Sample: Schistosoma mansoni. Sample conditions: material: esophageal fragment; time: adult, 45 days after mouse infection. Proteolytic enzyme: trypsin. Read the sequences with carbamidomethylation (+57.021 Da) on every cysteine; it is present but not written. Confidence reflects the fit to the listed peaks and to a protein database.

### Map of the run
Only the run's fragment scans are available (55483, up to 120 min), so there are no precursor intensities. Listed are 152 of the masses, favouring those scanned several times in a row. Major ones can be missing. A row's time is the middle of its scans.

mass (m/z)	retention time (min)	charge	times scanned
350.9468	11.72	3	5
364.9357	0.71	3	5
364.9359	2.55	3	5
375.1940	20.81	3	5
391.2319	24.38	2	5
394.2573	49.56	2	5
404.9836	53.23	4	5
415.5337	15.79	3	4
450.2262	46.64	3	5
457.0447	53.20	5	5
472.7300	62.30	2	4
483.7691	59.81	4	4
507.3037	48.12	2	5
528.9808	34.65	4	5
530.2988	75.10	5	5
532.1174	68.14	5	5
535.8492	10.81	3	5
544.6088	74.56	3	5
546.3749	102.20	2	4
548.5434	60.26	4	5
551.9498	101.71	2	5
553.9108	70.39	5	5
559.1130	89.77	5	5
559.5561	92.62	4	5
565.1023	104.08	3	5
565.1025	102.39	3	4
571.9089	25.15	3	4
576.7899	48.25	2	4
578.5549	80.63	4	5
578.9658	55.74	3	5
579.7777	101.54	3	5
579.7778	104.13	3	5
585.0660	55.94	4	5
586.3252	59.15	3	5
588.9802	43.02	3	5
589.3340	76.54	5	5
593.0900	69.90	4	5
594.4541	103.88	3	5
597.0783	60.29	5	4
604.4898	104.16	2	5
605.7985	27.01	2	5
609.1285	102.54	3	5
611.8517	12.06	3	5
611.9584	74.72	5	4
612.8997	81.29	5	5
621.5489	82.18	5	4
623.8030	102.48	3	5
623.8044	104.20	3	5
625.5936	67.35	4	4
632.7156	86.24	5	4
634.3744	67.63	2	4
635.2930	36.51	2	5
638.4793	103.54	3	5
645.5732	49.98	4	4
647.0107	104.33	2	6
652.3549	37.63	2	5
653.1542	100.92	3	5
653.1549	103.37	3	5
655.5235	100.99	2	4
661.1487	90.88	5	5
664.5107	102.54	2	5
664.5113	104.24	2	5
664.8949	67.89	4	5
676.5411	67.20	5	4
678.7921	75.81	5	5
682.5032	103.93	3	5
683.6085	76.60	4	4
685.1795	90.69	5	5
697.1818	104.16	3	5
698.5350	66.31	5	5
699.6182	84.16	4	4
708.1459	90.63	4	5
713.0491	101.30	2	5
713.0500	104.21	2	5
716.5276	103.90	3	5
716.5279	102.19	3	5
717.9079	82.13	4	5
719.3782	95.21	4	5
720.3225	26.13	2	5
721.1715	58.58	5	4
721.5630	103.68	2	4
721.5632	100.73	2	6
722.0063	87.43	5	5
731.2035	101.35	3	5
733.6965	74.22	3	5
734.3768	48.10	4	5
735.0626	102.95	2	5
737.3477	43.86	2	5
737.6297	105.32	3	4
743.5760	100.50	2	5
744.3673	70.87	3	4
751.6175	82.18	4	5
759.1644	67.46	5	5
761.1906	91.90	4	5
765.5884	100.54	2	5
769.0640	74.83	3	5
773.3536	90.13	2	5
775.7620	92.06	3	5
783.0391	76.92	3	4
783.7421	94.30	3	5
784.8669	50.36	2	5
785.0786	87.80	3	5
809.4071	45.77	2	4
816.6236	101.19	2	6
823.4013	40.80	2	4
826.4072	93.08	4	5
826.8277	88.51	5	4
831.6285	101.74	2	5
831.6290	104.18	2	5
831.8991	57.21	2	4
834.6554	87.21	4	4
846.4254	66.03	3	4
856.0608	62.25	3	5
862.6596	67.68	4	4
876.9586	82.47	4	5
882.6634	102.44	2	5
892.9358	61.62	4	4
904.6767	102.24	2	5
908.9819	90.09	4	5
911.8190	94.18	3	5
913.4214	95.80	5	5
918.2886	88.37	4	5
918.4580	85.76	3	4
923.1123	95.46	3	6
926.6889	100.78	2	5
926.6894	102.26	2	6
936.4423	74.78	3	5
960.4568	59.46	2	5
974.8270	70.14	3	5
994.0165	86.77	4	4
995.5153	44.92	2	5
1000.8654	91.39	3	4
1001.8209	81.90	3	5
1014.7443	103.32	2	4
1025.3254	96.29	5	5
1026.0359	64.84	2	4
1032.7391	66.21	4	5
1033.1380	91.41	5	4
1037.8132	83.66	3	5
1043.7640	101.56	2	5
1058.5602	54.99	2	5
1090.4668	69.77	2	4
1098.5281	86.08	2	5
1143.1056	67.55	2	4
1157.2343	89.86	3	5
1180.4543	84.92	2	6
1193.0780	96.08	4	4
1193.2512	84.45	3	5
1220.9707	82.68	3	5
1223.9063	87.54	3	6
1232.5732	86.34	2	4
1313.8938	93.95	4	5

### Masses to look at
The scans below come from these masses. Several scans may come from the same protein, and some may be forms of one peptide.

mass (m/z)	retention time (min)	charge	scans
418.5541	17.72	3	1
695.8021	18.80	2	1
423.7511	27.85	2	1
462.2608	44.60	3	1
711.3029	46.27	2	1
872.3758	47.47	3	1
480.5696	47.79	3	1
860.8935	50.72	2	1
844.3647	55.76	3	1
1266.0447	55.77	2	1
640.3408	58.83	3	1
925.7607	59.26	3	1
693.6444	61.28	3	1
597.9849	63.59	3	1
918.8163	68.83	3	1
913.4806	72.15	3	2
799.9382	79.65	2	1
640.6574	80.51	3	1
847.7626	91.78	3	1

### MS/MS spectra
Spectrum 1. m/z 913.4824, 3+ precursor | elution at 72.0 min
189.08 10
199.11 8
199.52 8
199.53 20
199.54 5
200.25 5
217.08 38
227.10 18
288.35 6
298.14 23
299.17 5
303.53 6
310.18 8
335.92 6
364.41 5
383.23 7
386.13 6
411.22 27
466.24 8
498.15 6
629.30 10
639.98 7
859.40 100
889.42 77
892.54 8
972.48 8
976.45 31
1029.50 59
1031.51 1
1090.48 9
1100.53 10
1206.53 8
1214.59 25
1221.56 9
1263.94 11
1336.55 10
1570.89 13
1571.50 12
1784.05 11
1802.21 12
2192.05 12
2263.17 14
Putative peptide: ALMDAVATKGPVSVAINAGLPSFSMYK (0.60)
Source protein: Cathepsin L3 (CL3, B4XC67), if the peptide is right
What each peak is:
* 299.17 = int AIN
* 310.18 = y2
* 383.23 = int PVSV
* 859.40 = y7
* 972.48 = y8
* 1029.50 = y9
* 1214.59 = y11
Further peaks fit a co-eluting peptide: SEIPEALLDSNSFMDNSPYYYQR (3+), giving b2 217.08, y3 466.24, y4 629.30, y6 889.42, y7 976.45, y10 1336.55

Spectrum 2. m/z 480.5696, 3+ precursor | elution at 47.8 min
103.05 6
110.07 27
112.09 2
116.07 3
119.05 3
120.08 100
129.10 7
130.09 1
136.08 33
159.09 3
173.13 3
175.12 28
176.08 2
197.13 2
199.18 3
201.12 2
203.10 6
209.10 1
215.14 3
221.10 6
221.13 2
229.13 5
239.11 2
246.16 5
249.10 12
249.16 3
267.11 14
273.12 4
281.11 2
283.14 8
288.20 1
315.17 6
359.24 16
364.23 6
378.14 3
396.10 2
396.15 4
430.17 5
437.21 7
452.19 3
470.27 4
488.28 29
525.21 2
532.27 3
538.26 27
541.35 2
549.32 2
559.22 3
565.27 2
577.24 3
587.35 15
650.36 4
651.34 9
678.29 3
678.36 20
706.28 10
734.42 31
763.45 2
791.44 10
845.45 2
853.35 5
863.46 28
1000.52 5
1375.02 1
Putative peptide: FYEHEFVELAR (0.99)
Source protein: Phospholipid-transporting ATPase (A0A3Q0KJ05)
What each peak is:
* 110.07 = imm(H)
* 112.09 = imm(R-NH3)
* 120.08 = imm(F)
* 136.08 = imm(Y)
* 175.12 = y1
* 229.13 = y2-NH3
* 239.11 = int EH-CO
* 246.16 = y2
* 249.10 = int EH-H2O
* 267.11 = int EH
* 283.14 = a2
* 359.24 = y3
* 378.14 = int EHE-H2O
* 396.15 = int EHE
* 430.17 = int YEH
* 470.27 = y4-H2O
* 488.28 = y4
* 559.22 = int YEHE
* 577.24 = b4
* 587.35 = y5
* 678.29 = a5
* 706.28 = b5
* 734.42 = y6
* 845.45 = y7-H2O
* 853.35 = b6
* 863.46 = y7
* 1000.52 = y8
Further peaks fit a co-eluting peptide: ILHAGGEIITFDR (3+), giving b3 364.23, y3 437.21, y4 538.26, b6 549.32, y5 651.34, b7 678.36, b8 791.44

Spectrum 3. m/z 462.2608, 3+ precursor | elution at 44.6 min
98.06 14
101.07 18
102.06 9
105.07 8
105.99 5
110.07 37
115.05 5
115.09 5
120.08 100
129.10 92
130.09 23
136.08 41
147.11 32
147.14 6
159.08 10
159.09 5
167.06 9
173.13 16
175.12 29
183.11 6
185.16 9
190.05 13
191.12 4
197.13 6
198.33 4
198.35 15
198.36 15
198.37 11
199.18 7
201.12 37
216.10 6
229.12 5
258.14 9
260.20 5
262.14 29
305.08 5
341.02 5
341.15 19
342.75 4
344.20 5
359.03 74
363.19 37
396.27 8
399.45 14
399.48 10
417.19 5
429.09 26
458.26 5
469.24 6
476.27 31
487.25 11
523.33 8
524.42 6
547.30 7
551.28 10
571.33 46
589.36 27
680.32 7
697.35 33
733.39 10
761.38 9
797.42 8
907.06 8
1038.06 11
Putative peptide: DLKPENVLLTDK (0.99)
Source protein: 3-phosphoinositide-dependent protein kinase 1 (A0A3Q0KJC8)
What each peak is:
* 102.06 = imm(E)
* 129.10 = y1-H2O
* 130.09 = y1-NH3
* 147.11 = y1
* 201.12 = a2
* 229.12 = b2
* 262.14 = y2
* 341.15 = int PEN
* 363.19 = y3
* 458.26 = y4-H2O
* 469.24 = int KPEN
* 476.27 = y4
* 589.36 = y5
* 680.32 = b6-NH3
* 697.35 = b6

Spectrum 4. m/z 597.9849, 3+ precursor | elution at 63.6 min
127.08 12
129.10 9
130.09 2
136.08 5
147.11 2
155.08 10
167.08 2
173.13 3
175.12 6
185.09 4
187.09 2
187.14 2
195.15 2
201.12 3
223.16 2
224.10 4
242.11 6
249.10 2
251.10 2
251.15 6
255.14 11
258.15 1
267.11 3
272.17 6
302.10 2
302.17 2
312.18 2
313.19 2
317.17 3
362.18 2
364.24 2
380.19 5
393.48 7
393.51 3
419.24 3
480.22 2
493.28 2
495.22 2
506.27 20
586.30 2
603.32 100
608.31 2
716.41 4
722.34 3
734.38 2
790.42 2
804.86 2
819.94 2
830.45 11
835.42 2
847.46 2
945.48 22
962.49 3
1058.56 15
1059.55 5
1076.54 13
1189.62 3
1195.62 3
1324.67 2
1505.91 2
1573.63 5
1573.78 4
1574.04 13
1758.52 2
Putative peptide: GPSLLEHLDNLPSFPR (0.99)
Source protein: Tr-type G domain-containing protein (G4V5Z8)
What each peak is:
* 127.08 = a2
* 155.08 = b2
* 167.08 = int PS-H2O
* 173.13 = int SL-CO
* 175.12 = y1
* 185.09 = int PS
* 201.12 = int SL
* 223.16 = int HL-CO
* 224.10 = b3-H2O
* 242.11 = b3
* 249.10 = int EH-H2O
* 251.15 = int HL
* 255.14 = y2-NH3
* 267.11 = int EH
* 272.17 = y2
* 302.17 = y5++
* 362.18 = int LEH-H2O
* 380.19 = int LEH
* 419.24 = y3
* 480.22 = int HLDN
* 493.28 = int LLEH
* 495.22 = int EHLD
* 506.27 = y4
* 586.30 = y5-NH3
* 603.32 = y5
* 716.41 = y6
* 734.38 = b7
* 830.45 = y7
* 945.48 = y8
* 962.49 = b9
* 1058.56 = y9
* 1076.54 = b10
* 1189.62 = b11
* 1195.62 = y10
* 1324.67 = y11

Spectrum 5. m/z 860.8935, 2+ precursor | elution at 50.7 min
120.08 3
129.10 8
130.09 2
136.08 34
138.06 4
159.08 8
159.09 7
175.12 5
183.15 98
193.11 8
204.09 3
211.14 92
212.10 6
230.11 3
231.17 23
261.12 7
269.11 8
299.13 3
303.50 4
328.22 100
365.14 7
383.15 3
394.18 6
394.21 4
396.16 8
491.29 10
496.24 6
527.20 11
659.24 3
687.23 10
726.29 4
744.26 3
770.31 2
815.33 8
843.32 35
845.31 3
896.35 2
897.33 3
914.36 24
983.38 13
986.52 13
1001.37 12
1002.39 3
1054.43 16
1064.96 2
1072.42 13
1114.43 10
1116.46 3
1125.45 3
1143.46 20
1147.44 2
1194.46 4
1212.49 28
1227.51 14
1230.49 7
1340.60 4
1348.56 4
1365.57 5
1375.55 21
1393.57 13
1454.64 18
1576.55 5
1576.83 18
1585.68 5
Putative peptide: GSHNMCGVASAASYPLV (0.99)
Source protein: Cathepsin L3 (CL3, B4XC67)
What each peak is:
* 136.08 = imm(Y)
* 159.08 = int AS
* 183.15 = int PL-CO
* 211.14 = int PL
* 212.10 = int ASA-H2O
* 230.11 = int ASA
* 231.17 = y2
* 261.12 = int YP
* 328.22 = y3
* 383.15 = int HNM
* 396.16 = b4
* 491.29 = y4
* 527.20 = b5
* 659.24 = a6
* 687.23 = b6
* 744.26 = b7
* 815.33 = a8
* 843.32 = b8
* 896.35 = b9-H2O
* 897.33 = b9-NH3
* 914.36 = b9
* 983.38 = b10-H2O
* 1054.43 = b11-H2O
* 1072.42 = b11
* 1125.45 = b12-H2O
* 1143.46 = b12
* 1212.49 = b13-H2O
* 1230.49 = b13
* 1365.57 = a14
* 1375.55 = b14-H2O
* 1393.57 = b14
* 1585.68 = b16-H2O

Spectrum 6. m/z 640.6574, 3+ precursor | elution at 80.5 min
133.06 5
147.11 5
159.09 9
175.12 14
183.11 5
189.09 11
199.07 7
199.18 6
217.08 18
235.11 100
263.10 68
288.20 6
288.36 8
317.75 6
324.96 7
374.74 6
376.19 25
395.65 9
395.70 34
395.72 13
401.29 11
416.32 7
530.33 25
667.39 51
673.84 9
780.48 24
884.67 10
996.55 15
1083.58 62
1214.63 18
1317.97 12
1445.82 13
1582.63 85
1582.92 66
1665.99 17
Putative peptide: unknown

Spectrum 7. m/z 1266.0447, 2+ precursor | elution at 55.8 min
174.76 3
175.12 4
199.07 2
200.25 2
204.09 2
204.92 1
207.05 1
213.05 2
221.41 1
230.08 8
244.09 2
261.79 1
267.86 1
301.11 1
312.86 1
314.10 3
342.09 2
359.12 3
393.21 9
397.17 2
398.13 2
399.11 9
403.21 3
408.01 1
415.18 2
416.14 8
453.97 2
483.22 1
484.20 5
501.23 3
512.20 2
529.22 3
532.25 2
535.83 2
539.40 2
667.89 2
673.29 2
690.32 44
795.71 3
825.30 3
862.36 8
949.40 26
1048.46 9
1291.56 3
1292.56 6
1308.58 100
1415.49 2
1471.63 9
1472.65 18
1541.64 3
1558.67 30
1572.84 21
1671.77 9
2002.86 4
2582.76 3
Putative peptide: DNEGIDSEISYPYVSGDGTENNR (0.99)
Source protein: Cathepsin L3 (CL3, B4XC67)
What each peak is:
* 175.12 = y1
* 213.05 = b2-NH3
* 230.08 = b2
* 244.09 = int NE
* 301.11 = int NEG
* 342.09 = b3-NH3
* 359.12 = b3
* 398.13 = b4-H2O
* 399.11 = b4-NH3
* 403.21 = y3
* 416.14 = b4
* 501.23 = a5
* 512.20 = b5-NH3
* 529.22 = b5
* 532.25 = y4
* 673.29 = y6-NH3
* 690.32 = y6
* 862.36 = y8
* 949.40 = y9
* 1048.46 = y10
* 1291.56 = y12-NH3
* 1308.58 = y12
* 1471.63 = y13
* 1541.64 = y14-NH3
* 1558.67 = y14
* 1671.77 = y15
* 2002.86 = y18

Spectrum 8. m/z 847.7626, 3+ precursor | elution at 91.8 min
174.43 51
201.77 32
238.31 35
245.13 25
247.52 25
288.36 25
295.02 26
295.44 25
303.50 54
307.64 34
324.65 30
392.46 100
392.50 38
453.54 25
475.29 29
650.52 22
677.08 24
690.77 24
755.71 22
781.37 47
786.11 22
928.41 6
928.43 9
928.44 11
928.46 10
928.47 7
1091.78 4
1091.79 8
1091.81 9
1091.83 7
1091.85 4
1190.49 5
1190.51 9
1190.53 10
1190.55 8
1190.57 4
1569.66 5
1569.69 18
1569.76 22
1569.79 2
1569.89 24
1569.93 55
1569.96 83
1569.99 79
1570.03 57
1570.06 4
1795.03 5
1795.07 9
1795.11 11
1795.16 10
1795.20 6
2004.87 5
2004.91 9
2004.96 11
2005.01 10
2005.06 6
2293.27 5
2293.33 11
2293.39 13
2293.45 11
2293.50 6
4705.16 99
Putative peptide: LPNDSLVEYEILNLFPFSSESK (0.60)
Source protein: Phospholipid-transporting ATPase (A0A3Q0KJ05), if the peptide is right
What each peak is:
* 781.37 = y7
* 928.44 = y8
* 2005.01 = b17

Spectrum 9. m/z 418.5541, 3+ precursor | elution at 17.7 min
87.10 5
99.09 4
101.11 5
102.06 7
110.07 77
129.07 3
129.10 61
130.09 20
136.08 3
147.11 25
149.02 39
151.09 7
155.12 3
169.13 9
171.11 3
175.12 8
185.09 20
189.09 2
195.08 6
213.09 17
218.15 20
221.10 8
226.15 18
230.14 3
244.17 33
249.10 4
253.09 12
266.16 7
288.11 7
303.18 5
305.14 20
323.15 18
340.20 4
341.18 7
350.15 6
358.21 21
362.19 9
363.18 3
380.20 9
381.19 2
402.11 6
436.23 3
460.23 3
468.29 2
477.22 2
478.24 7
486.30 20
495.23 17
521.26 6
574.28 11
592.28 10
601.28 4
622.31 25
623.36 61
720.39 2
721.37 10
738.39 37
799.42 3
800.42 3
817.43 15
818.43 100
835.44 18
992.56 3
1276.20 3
Putative peptide: LGQHPVTSSEAK (0.99)
Source protein: Putative rho GTPase (A0A3Q0KPD9)
What each peak is:
* 101.11 = imm(K)
* 102.06 = imm(E)
* 110.07 = imm(H)
* 129.10 = y1-H2O
* 130.09 = y1-NH3
* 147.11 = y1
* 171.11 = b2
* 218.15 = y2
* 323.15 = int GQH
* 363.18 = int QHP
* 436.23 = b4
* 478.24 = y9++
* 521.26 = y5
* 601.28 = int PVTSSE
* 622.31 = y6
* 721.37 = y7
* 800.42 = y8-H2O
* 818.43 = y8

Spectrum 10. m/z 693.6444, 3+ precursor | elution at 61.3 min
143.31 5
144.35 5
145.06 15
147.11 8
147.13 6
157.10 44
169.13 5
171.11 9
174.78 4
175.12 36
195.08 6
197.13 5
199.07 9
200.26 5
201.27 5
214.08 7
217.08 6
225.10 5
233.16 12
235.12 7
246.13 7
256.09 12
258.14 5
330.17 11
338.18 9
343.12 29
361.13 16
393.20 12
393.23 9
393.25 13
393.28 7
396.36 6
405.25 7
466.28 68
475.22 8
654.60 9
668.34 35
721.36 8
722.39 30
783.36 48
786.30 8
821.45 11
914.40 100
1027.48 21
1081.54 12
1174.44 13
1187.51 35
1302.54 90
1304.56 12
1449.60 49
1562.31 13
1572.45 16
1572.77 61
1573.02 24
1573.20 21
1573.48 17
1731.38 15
Putative peptide: GVSGSELFDCIMDSDYRK (0.99)
Source protein: START domain-containing protein (A0A5K4F590)
What each peak is:
* 145.06 = int SG
* 147.11 = y1
* 157.10 = b2
* 199.07 = int SE-H2O
* 217.08 = int SE
* 330.17 = int SEL
* 361.13 = int SGSE
* 466.28 = y3
* 668.34 = y5
* 783.36 = y6
* 914.40 = y7
* 1027.48 = y8
* 1187.51 = y9
* 1302.54 = y10
* 1449.60 = y11

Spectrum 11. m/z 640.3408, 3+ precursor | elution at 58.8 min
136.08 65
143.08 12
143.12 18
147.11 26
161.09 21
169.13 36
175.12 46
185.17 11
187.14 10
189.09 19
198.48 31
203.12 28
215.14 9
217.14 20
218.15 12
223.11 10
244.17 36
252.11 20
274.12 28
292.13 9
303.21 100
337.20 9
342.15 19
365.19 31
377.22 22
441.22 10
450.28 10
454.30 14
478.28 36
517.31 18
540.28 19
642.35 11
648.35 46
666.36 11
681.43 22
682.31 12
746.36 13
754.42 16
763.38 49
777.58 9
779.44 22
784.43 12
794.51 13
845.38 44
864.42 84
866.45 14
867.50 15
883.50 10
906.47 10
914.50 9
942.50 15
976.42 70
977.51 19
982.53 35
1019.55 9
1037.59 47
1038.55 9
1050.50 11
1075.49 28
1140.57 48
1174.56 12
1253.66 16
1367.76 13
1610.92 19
Putative peptide: STIGGHLLYLTDMVDKR (0.99)
Source protein: Tr-type G domain-containing protein (G4V5Z8)
What each peak is:
* 136.08 = imm(Y)
* 161.09 = a2
* 175.12 = y1
* 187.14 = int TI-CO
* 189.09 = b2
* 215.14 = int TI
* 252.11 = int GGH
* 303.21 = y2
* 365.19 = int IGGH
* 517.31 = y4
* 648.35 = y5
* 666.36 = b7
* 746.36 = y6-NH3
* 763.38 = y6
* 779.44 = b8
* 864.42 = y7
* 942.50 = b9
* 977.51 = y8
* 1140.57 = y9
* 1253.66 = y10

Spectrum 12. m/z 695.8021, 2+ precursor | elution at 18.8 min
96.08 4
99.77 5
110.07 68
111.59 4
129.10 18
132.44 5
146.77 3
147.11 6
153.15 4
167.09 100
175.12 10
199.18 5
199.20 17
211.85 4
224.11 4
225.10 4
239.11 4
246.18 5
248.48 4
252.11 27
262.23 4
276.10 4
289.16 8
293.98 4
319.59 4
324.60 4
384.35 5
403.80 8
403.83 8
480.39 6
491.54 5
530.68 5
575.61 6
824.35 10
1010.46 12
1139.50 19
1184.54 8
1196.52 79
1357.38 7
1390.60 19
Putative peptide: no confident match

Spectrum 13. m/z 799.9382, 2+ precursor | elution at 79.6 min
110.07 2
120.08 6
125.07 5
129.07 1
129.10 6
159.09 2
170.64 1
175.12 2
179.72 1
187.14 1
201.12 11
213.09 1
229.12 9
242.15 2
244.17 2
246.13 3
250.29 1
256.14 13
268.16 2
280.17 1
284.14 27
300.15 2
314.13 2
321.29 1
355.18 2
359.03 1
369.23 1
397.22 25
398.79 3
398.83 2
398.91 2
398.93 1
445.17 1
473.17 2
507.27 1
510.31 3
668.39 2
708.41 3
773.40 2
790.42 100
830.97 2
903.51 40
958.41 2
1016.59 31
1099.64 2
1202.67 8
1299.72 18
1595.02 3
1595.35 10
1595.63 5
Putative peptide: DIAPWLLPSVAFNR (0.99)
Source protein: Protein EFR3 homolog B (A0A5K4F086)
What each peak is:
* 120.08 = imm(F)
* 159.09 = imm(W)
* 175.12 = y1
* 201.12 = a2
* 229.12 = b2
* 256.14 = int PW-CO
* 284.14 = int PW
* 300.15 = b3
* 355.18 = int APW
* 397.22 = int PWL
* 510.31 = int PWLL
* 773.40 = y7-NH3
* 790.42 = y7
* 903.51 = y8
* 1016.59 = y9
* 1202.67 = y10
* 1299.72 = y11

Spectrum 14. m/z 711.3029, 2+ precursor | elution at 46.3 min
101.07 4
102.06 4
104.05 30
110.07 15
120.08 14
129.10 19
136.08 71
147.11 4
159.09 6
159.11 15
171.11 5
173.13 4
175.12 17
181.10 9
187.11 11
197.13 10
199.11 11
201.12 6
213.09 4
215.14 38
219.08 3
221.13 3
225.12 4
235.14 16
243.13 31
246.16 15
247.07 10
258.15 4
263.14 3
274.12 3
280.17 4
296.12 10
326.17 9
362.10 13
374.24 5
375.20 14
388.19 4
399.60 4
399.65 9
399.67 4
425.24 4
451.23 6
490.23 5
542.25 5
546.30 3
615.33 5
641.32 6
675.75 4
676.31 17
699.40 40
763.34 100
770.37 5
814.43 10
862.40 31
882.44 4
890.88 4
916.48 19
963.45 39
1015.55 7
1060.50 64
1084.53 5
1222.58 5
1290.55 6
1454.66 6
Putative peptide: MDDPTVSWDEAR (0.99)
Source protein: Tr-type G domain-containing protein (G4V5Z8)
What each peak is:
* 102.06 = imm(E)
* 104.05 = imm(M)
* 159.09 = imm(W)
* 159.11 = int VS-CO
* 171.11 = int PT-CO
* 173.13 = int TV-CO
* 175.12 = y1
* 181.10 = int PT-H2O
* 187.11 = int VS
* 199.11 = int PT
* 201.12 = int TV
* 213.09 = int DP
* 219.08 = a2
* 246.16 = y2
* 247.07 = b2
* 274.12 = int SW
* 362.10 = b3
* 375.20 = y3
* 490.23 = y4
* 676.31 = y5
* 763.34 = y6
* 862.40 = y7
* 963.45 = y8
* 1060.50 = y9
* 1290.55 = y11

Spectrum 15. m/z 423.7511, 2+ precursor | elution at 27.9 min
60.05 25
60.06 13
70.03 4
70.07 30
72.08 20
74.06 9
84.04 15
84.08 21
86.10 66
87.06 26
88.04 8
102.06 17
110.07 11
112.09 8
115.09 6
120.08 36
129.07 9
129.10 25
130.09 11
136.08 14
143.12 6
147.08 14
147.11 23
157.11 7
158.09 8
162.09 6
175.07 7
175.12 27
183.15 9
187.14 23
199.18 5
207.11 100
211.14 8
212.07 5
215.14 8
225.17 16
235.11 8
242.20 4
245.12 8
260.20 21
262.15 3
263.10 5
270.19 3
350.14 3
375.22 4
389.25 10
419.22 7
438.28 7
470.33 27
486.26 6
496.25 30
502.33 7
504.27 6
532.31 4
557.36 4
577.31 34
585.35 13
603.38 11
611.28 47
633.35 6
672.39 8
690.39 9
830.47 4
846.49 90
Putative peptide: RIPAFSR (0.99)
Source protein: Proteasome assembly chaperone 1 (A0A3Q0KR33)
What each peak is:
* 60.05 = imm(S)
* 70.07 = imm(P)
* 86.10 = imm(L/I)
* 112.09 = imm(R-NH3)
* 120.08 = imm(F)
* 157.11 = y1-H2O
* 158.09 = y1-NH3
* 175.12 = y1
* 242.20 = a2
* 245.12 = y2-NH3
* 262.15 = y2
* 270.19 = b2
* 438.28 = b4
* 557.36 = a5
* 577.31 = y5
* 585.35 = b5
* 672.39 = b6
* 690.39 = y6
* 846.49 = p

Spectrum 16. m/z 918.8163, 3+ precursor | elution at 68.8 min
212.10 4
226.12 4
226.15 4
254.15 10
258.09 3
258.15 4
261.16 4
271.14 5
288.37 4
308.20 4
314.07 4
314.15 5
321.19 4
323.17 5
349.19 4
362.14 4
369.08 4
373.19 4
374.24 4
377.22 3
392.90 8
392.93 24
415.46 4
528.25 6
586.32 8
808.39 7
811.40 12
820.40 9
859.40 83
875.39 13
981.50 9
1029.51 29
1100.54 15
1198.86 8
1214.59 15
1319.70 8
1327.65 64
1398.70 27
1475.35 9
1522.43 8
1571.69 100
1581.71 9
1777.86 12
Putative peptide: ALM(ox)DAVATKGPVSVAINAGLPSFSMYK (0.90)
Source protein: Cathepsin L3 (CL3, B4XC67)
What each peak is:
* 254.15 = int GPV
* 258.15 = int SVA
* 314.15 = b3-H2O
* 528.25 = y4
* 859.40 = y7
* 1029.51 = y9
* 1100.54 = y10
* 1214.59 = y11
* 1327.65 = y12
* 1398.70 = y13

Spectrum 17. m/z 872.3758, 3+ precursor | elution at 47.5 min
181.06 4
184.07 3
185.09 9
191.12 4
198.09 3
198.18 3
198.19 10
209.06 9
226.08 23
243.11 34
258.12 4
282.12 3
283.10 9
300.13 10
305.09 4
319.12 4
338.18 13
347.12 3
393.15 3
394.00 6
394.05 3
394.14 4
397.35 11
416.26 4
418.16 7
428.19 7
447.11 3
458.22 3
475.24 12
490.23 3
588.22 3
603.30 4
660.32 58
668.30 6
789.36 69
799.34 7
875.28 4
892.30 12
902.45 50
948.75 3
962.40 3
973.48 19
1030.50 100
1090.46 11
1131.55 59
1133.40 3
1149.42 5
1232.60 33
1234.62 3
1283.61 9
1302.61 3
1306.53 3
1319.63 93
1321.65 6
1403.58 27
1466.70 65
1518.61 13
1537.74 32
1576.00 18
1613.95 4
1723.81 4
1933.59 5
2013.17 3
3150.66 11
Putative peptide: NQGQCGSCWAFSTTGAIEGQHYR (0.99)
Source protein: Cathepsin L3 (CL3, B4XC67)
What each peak is:
* 226.08 = b2-NH3
* 243.11 = b2
* 258.12 = int WA
* 282.12 = b3-H2O
* 283.10 = b3-NH3
* 300.13 = b3
* 305.09 = int CGS
* 319.12 = int CW-CO
* 338.18 = y2
* 347.12 = int CW
* 418.16 = int CWA
* 428.19 = b4
* 458.22 = y3-NH3
* 475.24 = y3
* 588.22 = b5
* 603.30 = y4
* 660.32 = y5
* 789.36 = y6
* 875.28 = b8-NH3
* 892.30 = b8
* 902.45 = y7
* 973.48 = y8
* 1030.50 = y9
* 1131.55 = y10
* 1149.42 = b10
* 1232.60 = y11
* 1302.61 = y12-NH3
* 1319.63 = y12
* 1466.70 = y13
* 1537.74 = y14
* 1723.81 = y15
Further peaks fit a co-eluting peptide: IIDPSEQYMTYNDR (2+), giving y5 668.30, y6 799.34, y7 962.40, y8 1090.46, y10 1306.53, y11 1403.58, y12 1518.61

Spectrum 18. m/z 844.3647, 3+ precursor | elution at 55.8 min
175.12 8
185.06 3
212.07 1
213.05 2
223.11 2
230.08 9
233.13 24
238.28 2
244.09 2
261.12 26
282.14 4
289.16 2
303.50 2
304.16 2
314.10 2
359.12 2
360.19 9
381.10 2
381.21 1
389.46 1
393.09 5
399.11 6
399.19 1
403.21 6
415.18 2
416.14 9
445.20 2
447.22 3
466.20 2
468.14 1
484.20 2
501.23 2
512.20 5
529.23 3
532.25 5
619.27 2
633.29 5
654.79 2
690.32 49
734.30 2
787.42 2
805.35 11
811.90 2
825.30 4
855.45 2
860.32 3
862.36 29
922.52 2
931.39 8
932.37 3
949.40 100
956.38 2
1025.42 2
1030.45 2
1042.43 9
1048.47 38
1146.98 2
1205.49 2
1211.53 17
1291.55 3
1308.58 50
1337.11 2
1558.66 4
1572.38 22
Same neutral mass as scan 7, in a different charge state and at about the same time. The peaks in common include scan 7's y1, y3, y4, y6, y8, y9, y10 and y12.
Putative peptide: DNEGIDSEISYPYVSGDGTENNR (0.99)
Source protein: Cathepsin L3 (CL3, B4XC67)
What each peak is:
* 175.12 = y1
* 212.07 = b2-H2O
* 213.05 = b2-NH3
* 230.08 = b2
* 233.13 = int YP-CO
* 244.09 = int NE
* 261.12 = int YP
* 289.16 = y2
* 359.12 = b3
* 360.19 = int PYV
* 399.11 = b4-NH3
* 403.21 = y3
* 415.18 = int EGID
* 416.14 = b4
* 445.20 = int IDSE
* 447.22 = int PYVS
* 466.20 = y9-H2O++
* 501.23 = a5
* 512.20 = b5-NH3
* 529.23 = b5
* 532.25 = y4
* 619.27 = int PYVSGD
* 633.29 = y5
* 654.79 = y12++
* 690.32 = y6
* 805.35 = y7
* 860.32 = b8
* 862.36 = y8
* 931.39 = y9-H2O
* 932.37 = y9-NH3
* 949.40 = y9
* 956.38 = b9-NH3
* 1030.45 = y10-H2O
* 1042.43 = b10-H2O
* 1048.47 = y10
* 1205.49 = b11-H2O
* 1211.53 = y11
* 1291.55 = y12-NH3
* 1308.58 = y12

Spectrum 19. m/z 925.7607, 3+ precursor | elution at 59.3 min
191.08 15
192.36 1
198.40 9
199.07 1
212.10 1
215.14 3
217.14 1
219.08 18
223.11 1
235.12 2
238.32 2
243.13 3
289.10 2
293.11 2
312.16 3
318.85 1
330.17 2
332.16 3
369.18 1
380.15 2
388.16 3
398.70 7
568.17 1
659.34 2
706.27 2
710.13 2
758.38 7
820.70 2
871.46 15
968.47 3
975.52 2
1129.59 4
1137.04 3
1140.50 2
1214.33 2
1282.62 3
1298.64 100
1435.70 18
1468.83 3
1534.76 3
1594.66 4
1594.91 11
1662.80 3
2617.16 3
Putative peptide: SMIESYELCQVHPQSDIGYYSLR (0.90)
Source protein: START domain-containing protein (A0A5K4F590)
What each peak is:
* 191.08 = a2
* 215.14 = int IE-CO
* 219.08 = b2
* 235.12 = int HP
* 243.13 = int IE
* 289.10 = int CQ
* 293.11 = int YE
* 312.16 = int IES-H2O
* 330.17 = int IES
* 332.16 = b3
* 380.15 = int ESY
* 388.16 = int CQV
* 758.38 = y6
* 871.46 = y7
* 968.47 = y16++
* 1298.64 = y11
* 1435.70 = y12
* 1534.76 = y13
* 1662.80 = y14

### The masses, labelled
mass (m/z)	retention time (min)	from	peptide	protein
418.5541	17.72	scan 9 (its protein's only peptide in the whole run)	LGQHPVTSSEAK	Putative rho GTPase (A0A3Q0KPD9) (rests on one peptide)
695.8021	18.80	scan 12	no label	-
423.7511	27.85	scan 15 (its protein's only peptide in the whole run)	RIPAFSR	Proteasome assembly chaperone 1 (A0A3Q0KR33) (rests on one peptide)
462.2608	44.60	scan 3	DLKPENVLLTDK	3-phosphoinositide-dependent protein kinase 1 (A0A3Q0KJC8)
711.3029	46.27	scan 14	MDDPTVSWDEAR	Tr-type G domain-containing protein (G4V5Z8)
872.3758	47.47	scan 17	NQGQCGSCWAFSTTGAIEGQHYR	CL3
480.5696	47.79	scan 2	FYEHEFVELAR	Phospholipid-transporting ATPase (A0A3Q0KJ05)
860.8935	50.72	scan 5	GSHNMCGVASAASYPLV	CL3
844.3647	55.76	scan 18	DNEGIDSEISYPYVSGDGTENNR	CL3
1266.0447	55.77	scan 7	DNEGIDSEISYPYVSGDGTENNR	CL3
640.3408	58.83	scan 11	STIGGHLLYLTDMVDKR	Tr-type G domain-containing protein (G4V5Z8)
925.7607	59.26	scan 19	SMIESYELCQVHPQSDIGYYSLR	START domain-containing protein (A0A5K4F590)
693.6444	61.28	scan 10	GVSGSELFDCIMDSDYRK	START domain-containing protein (A0A5K4F590)
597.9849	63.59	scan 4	GPSLLEHLDNLPSFPR	Tr-type G domain-containing protein (G4V5Z8)
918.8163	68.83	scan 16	ALM(ox)DAVATKGPVSVAINAGLPSFSMYK	CL3
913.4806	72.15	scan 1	ALMDAVATKGPVSVAINAGLPSFSMYK (uncertain)	CL3, if the peptide is right
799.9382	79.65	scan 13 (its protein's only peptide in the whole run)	DIAPWLLPSVAFNR	Protein EFR3 homolog B (A0A5K4F086) (rests on one peptide)
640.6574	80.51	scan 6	no label	-
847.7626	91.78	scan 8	LPNDSLVEYEILNLFPFSSESK (uncertain)	Phospholipid-transporting ATPase (A0A3Q0KJ05), if the peptide is right

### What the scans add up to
- Scans 4, 11 and 14: 3 peptides of Tr-type G domain-containing protein (G4V5Z8). These scans cover residues 102-118, 236-247 and 297-312 of its 517 residues.
- Scans 5, 7, 16, 17 and 18: 4 peptides of Cathepsin L3 (CL3, B4XC67). These scans cover residues 165-187, 226-248, 273-299 and 354-370 of its 370 residues. Scan 1 may belong here too.
- Scans 10 and 19: 2 peptides of START domain-containing protein (A0A5K4F590). These scans cover residues 61-78 and 83-105 of its 311 residues.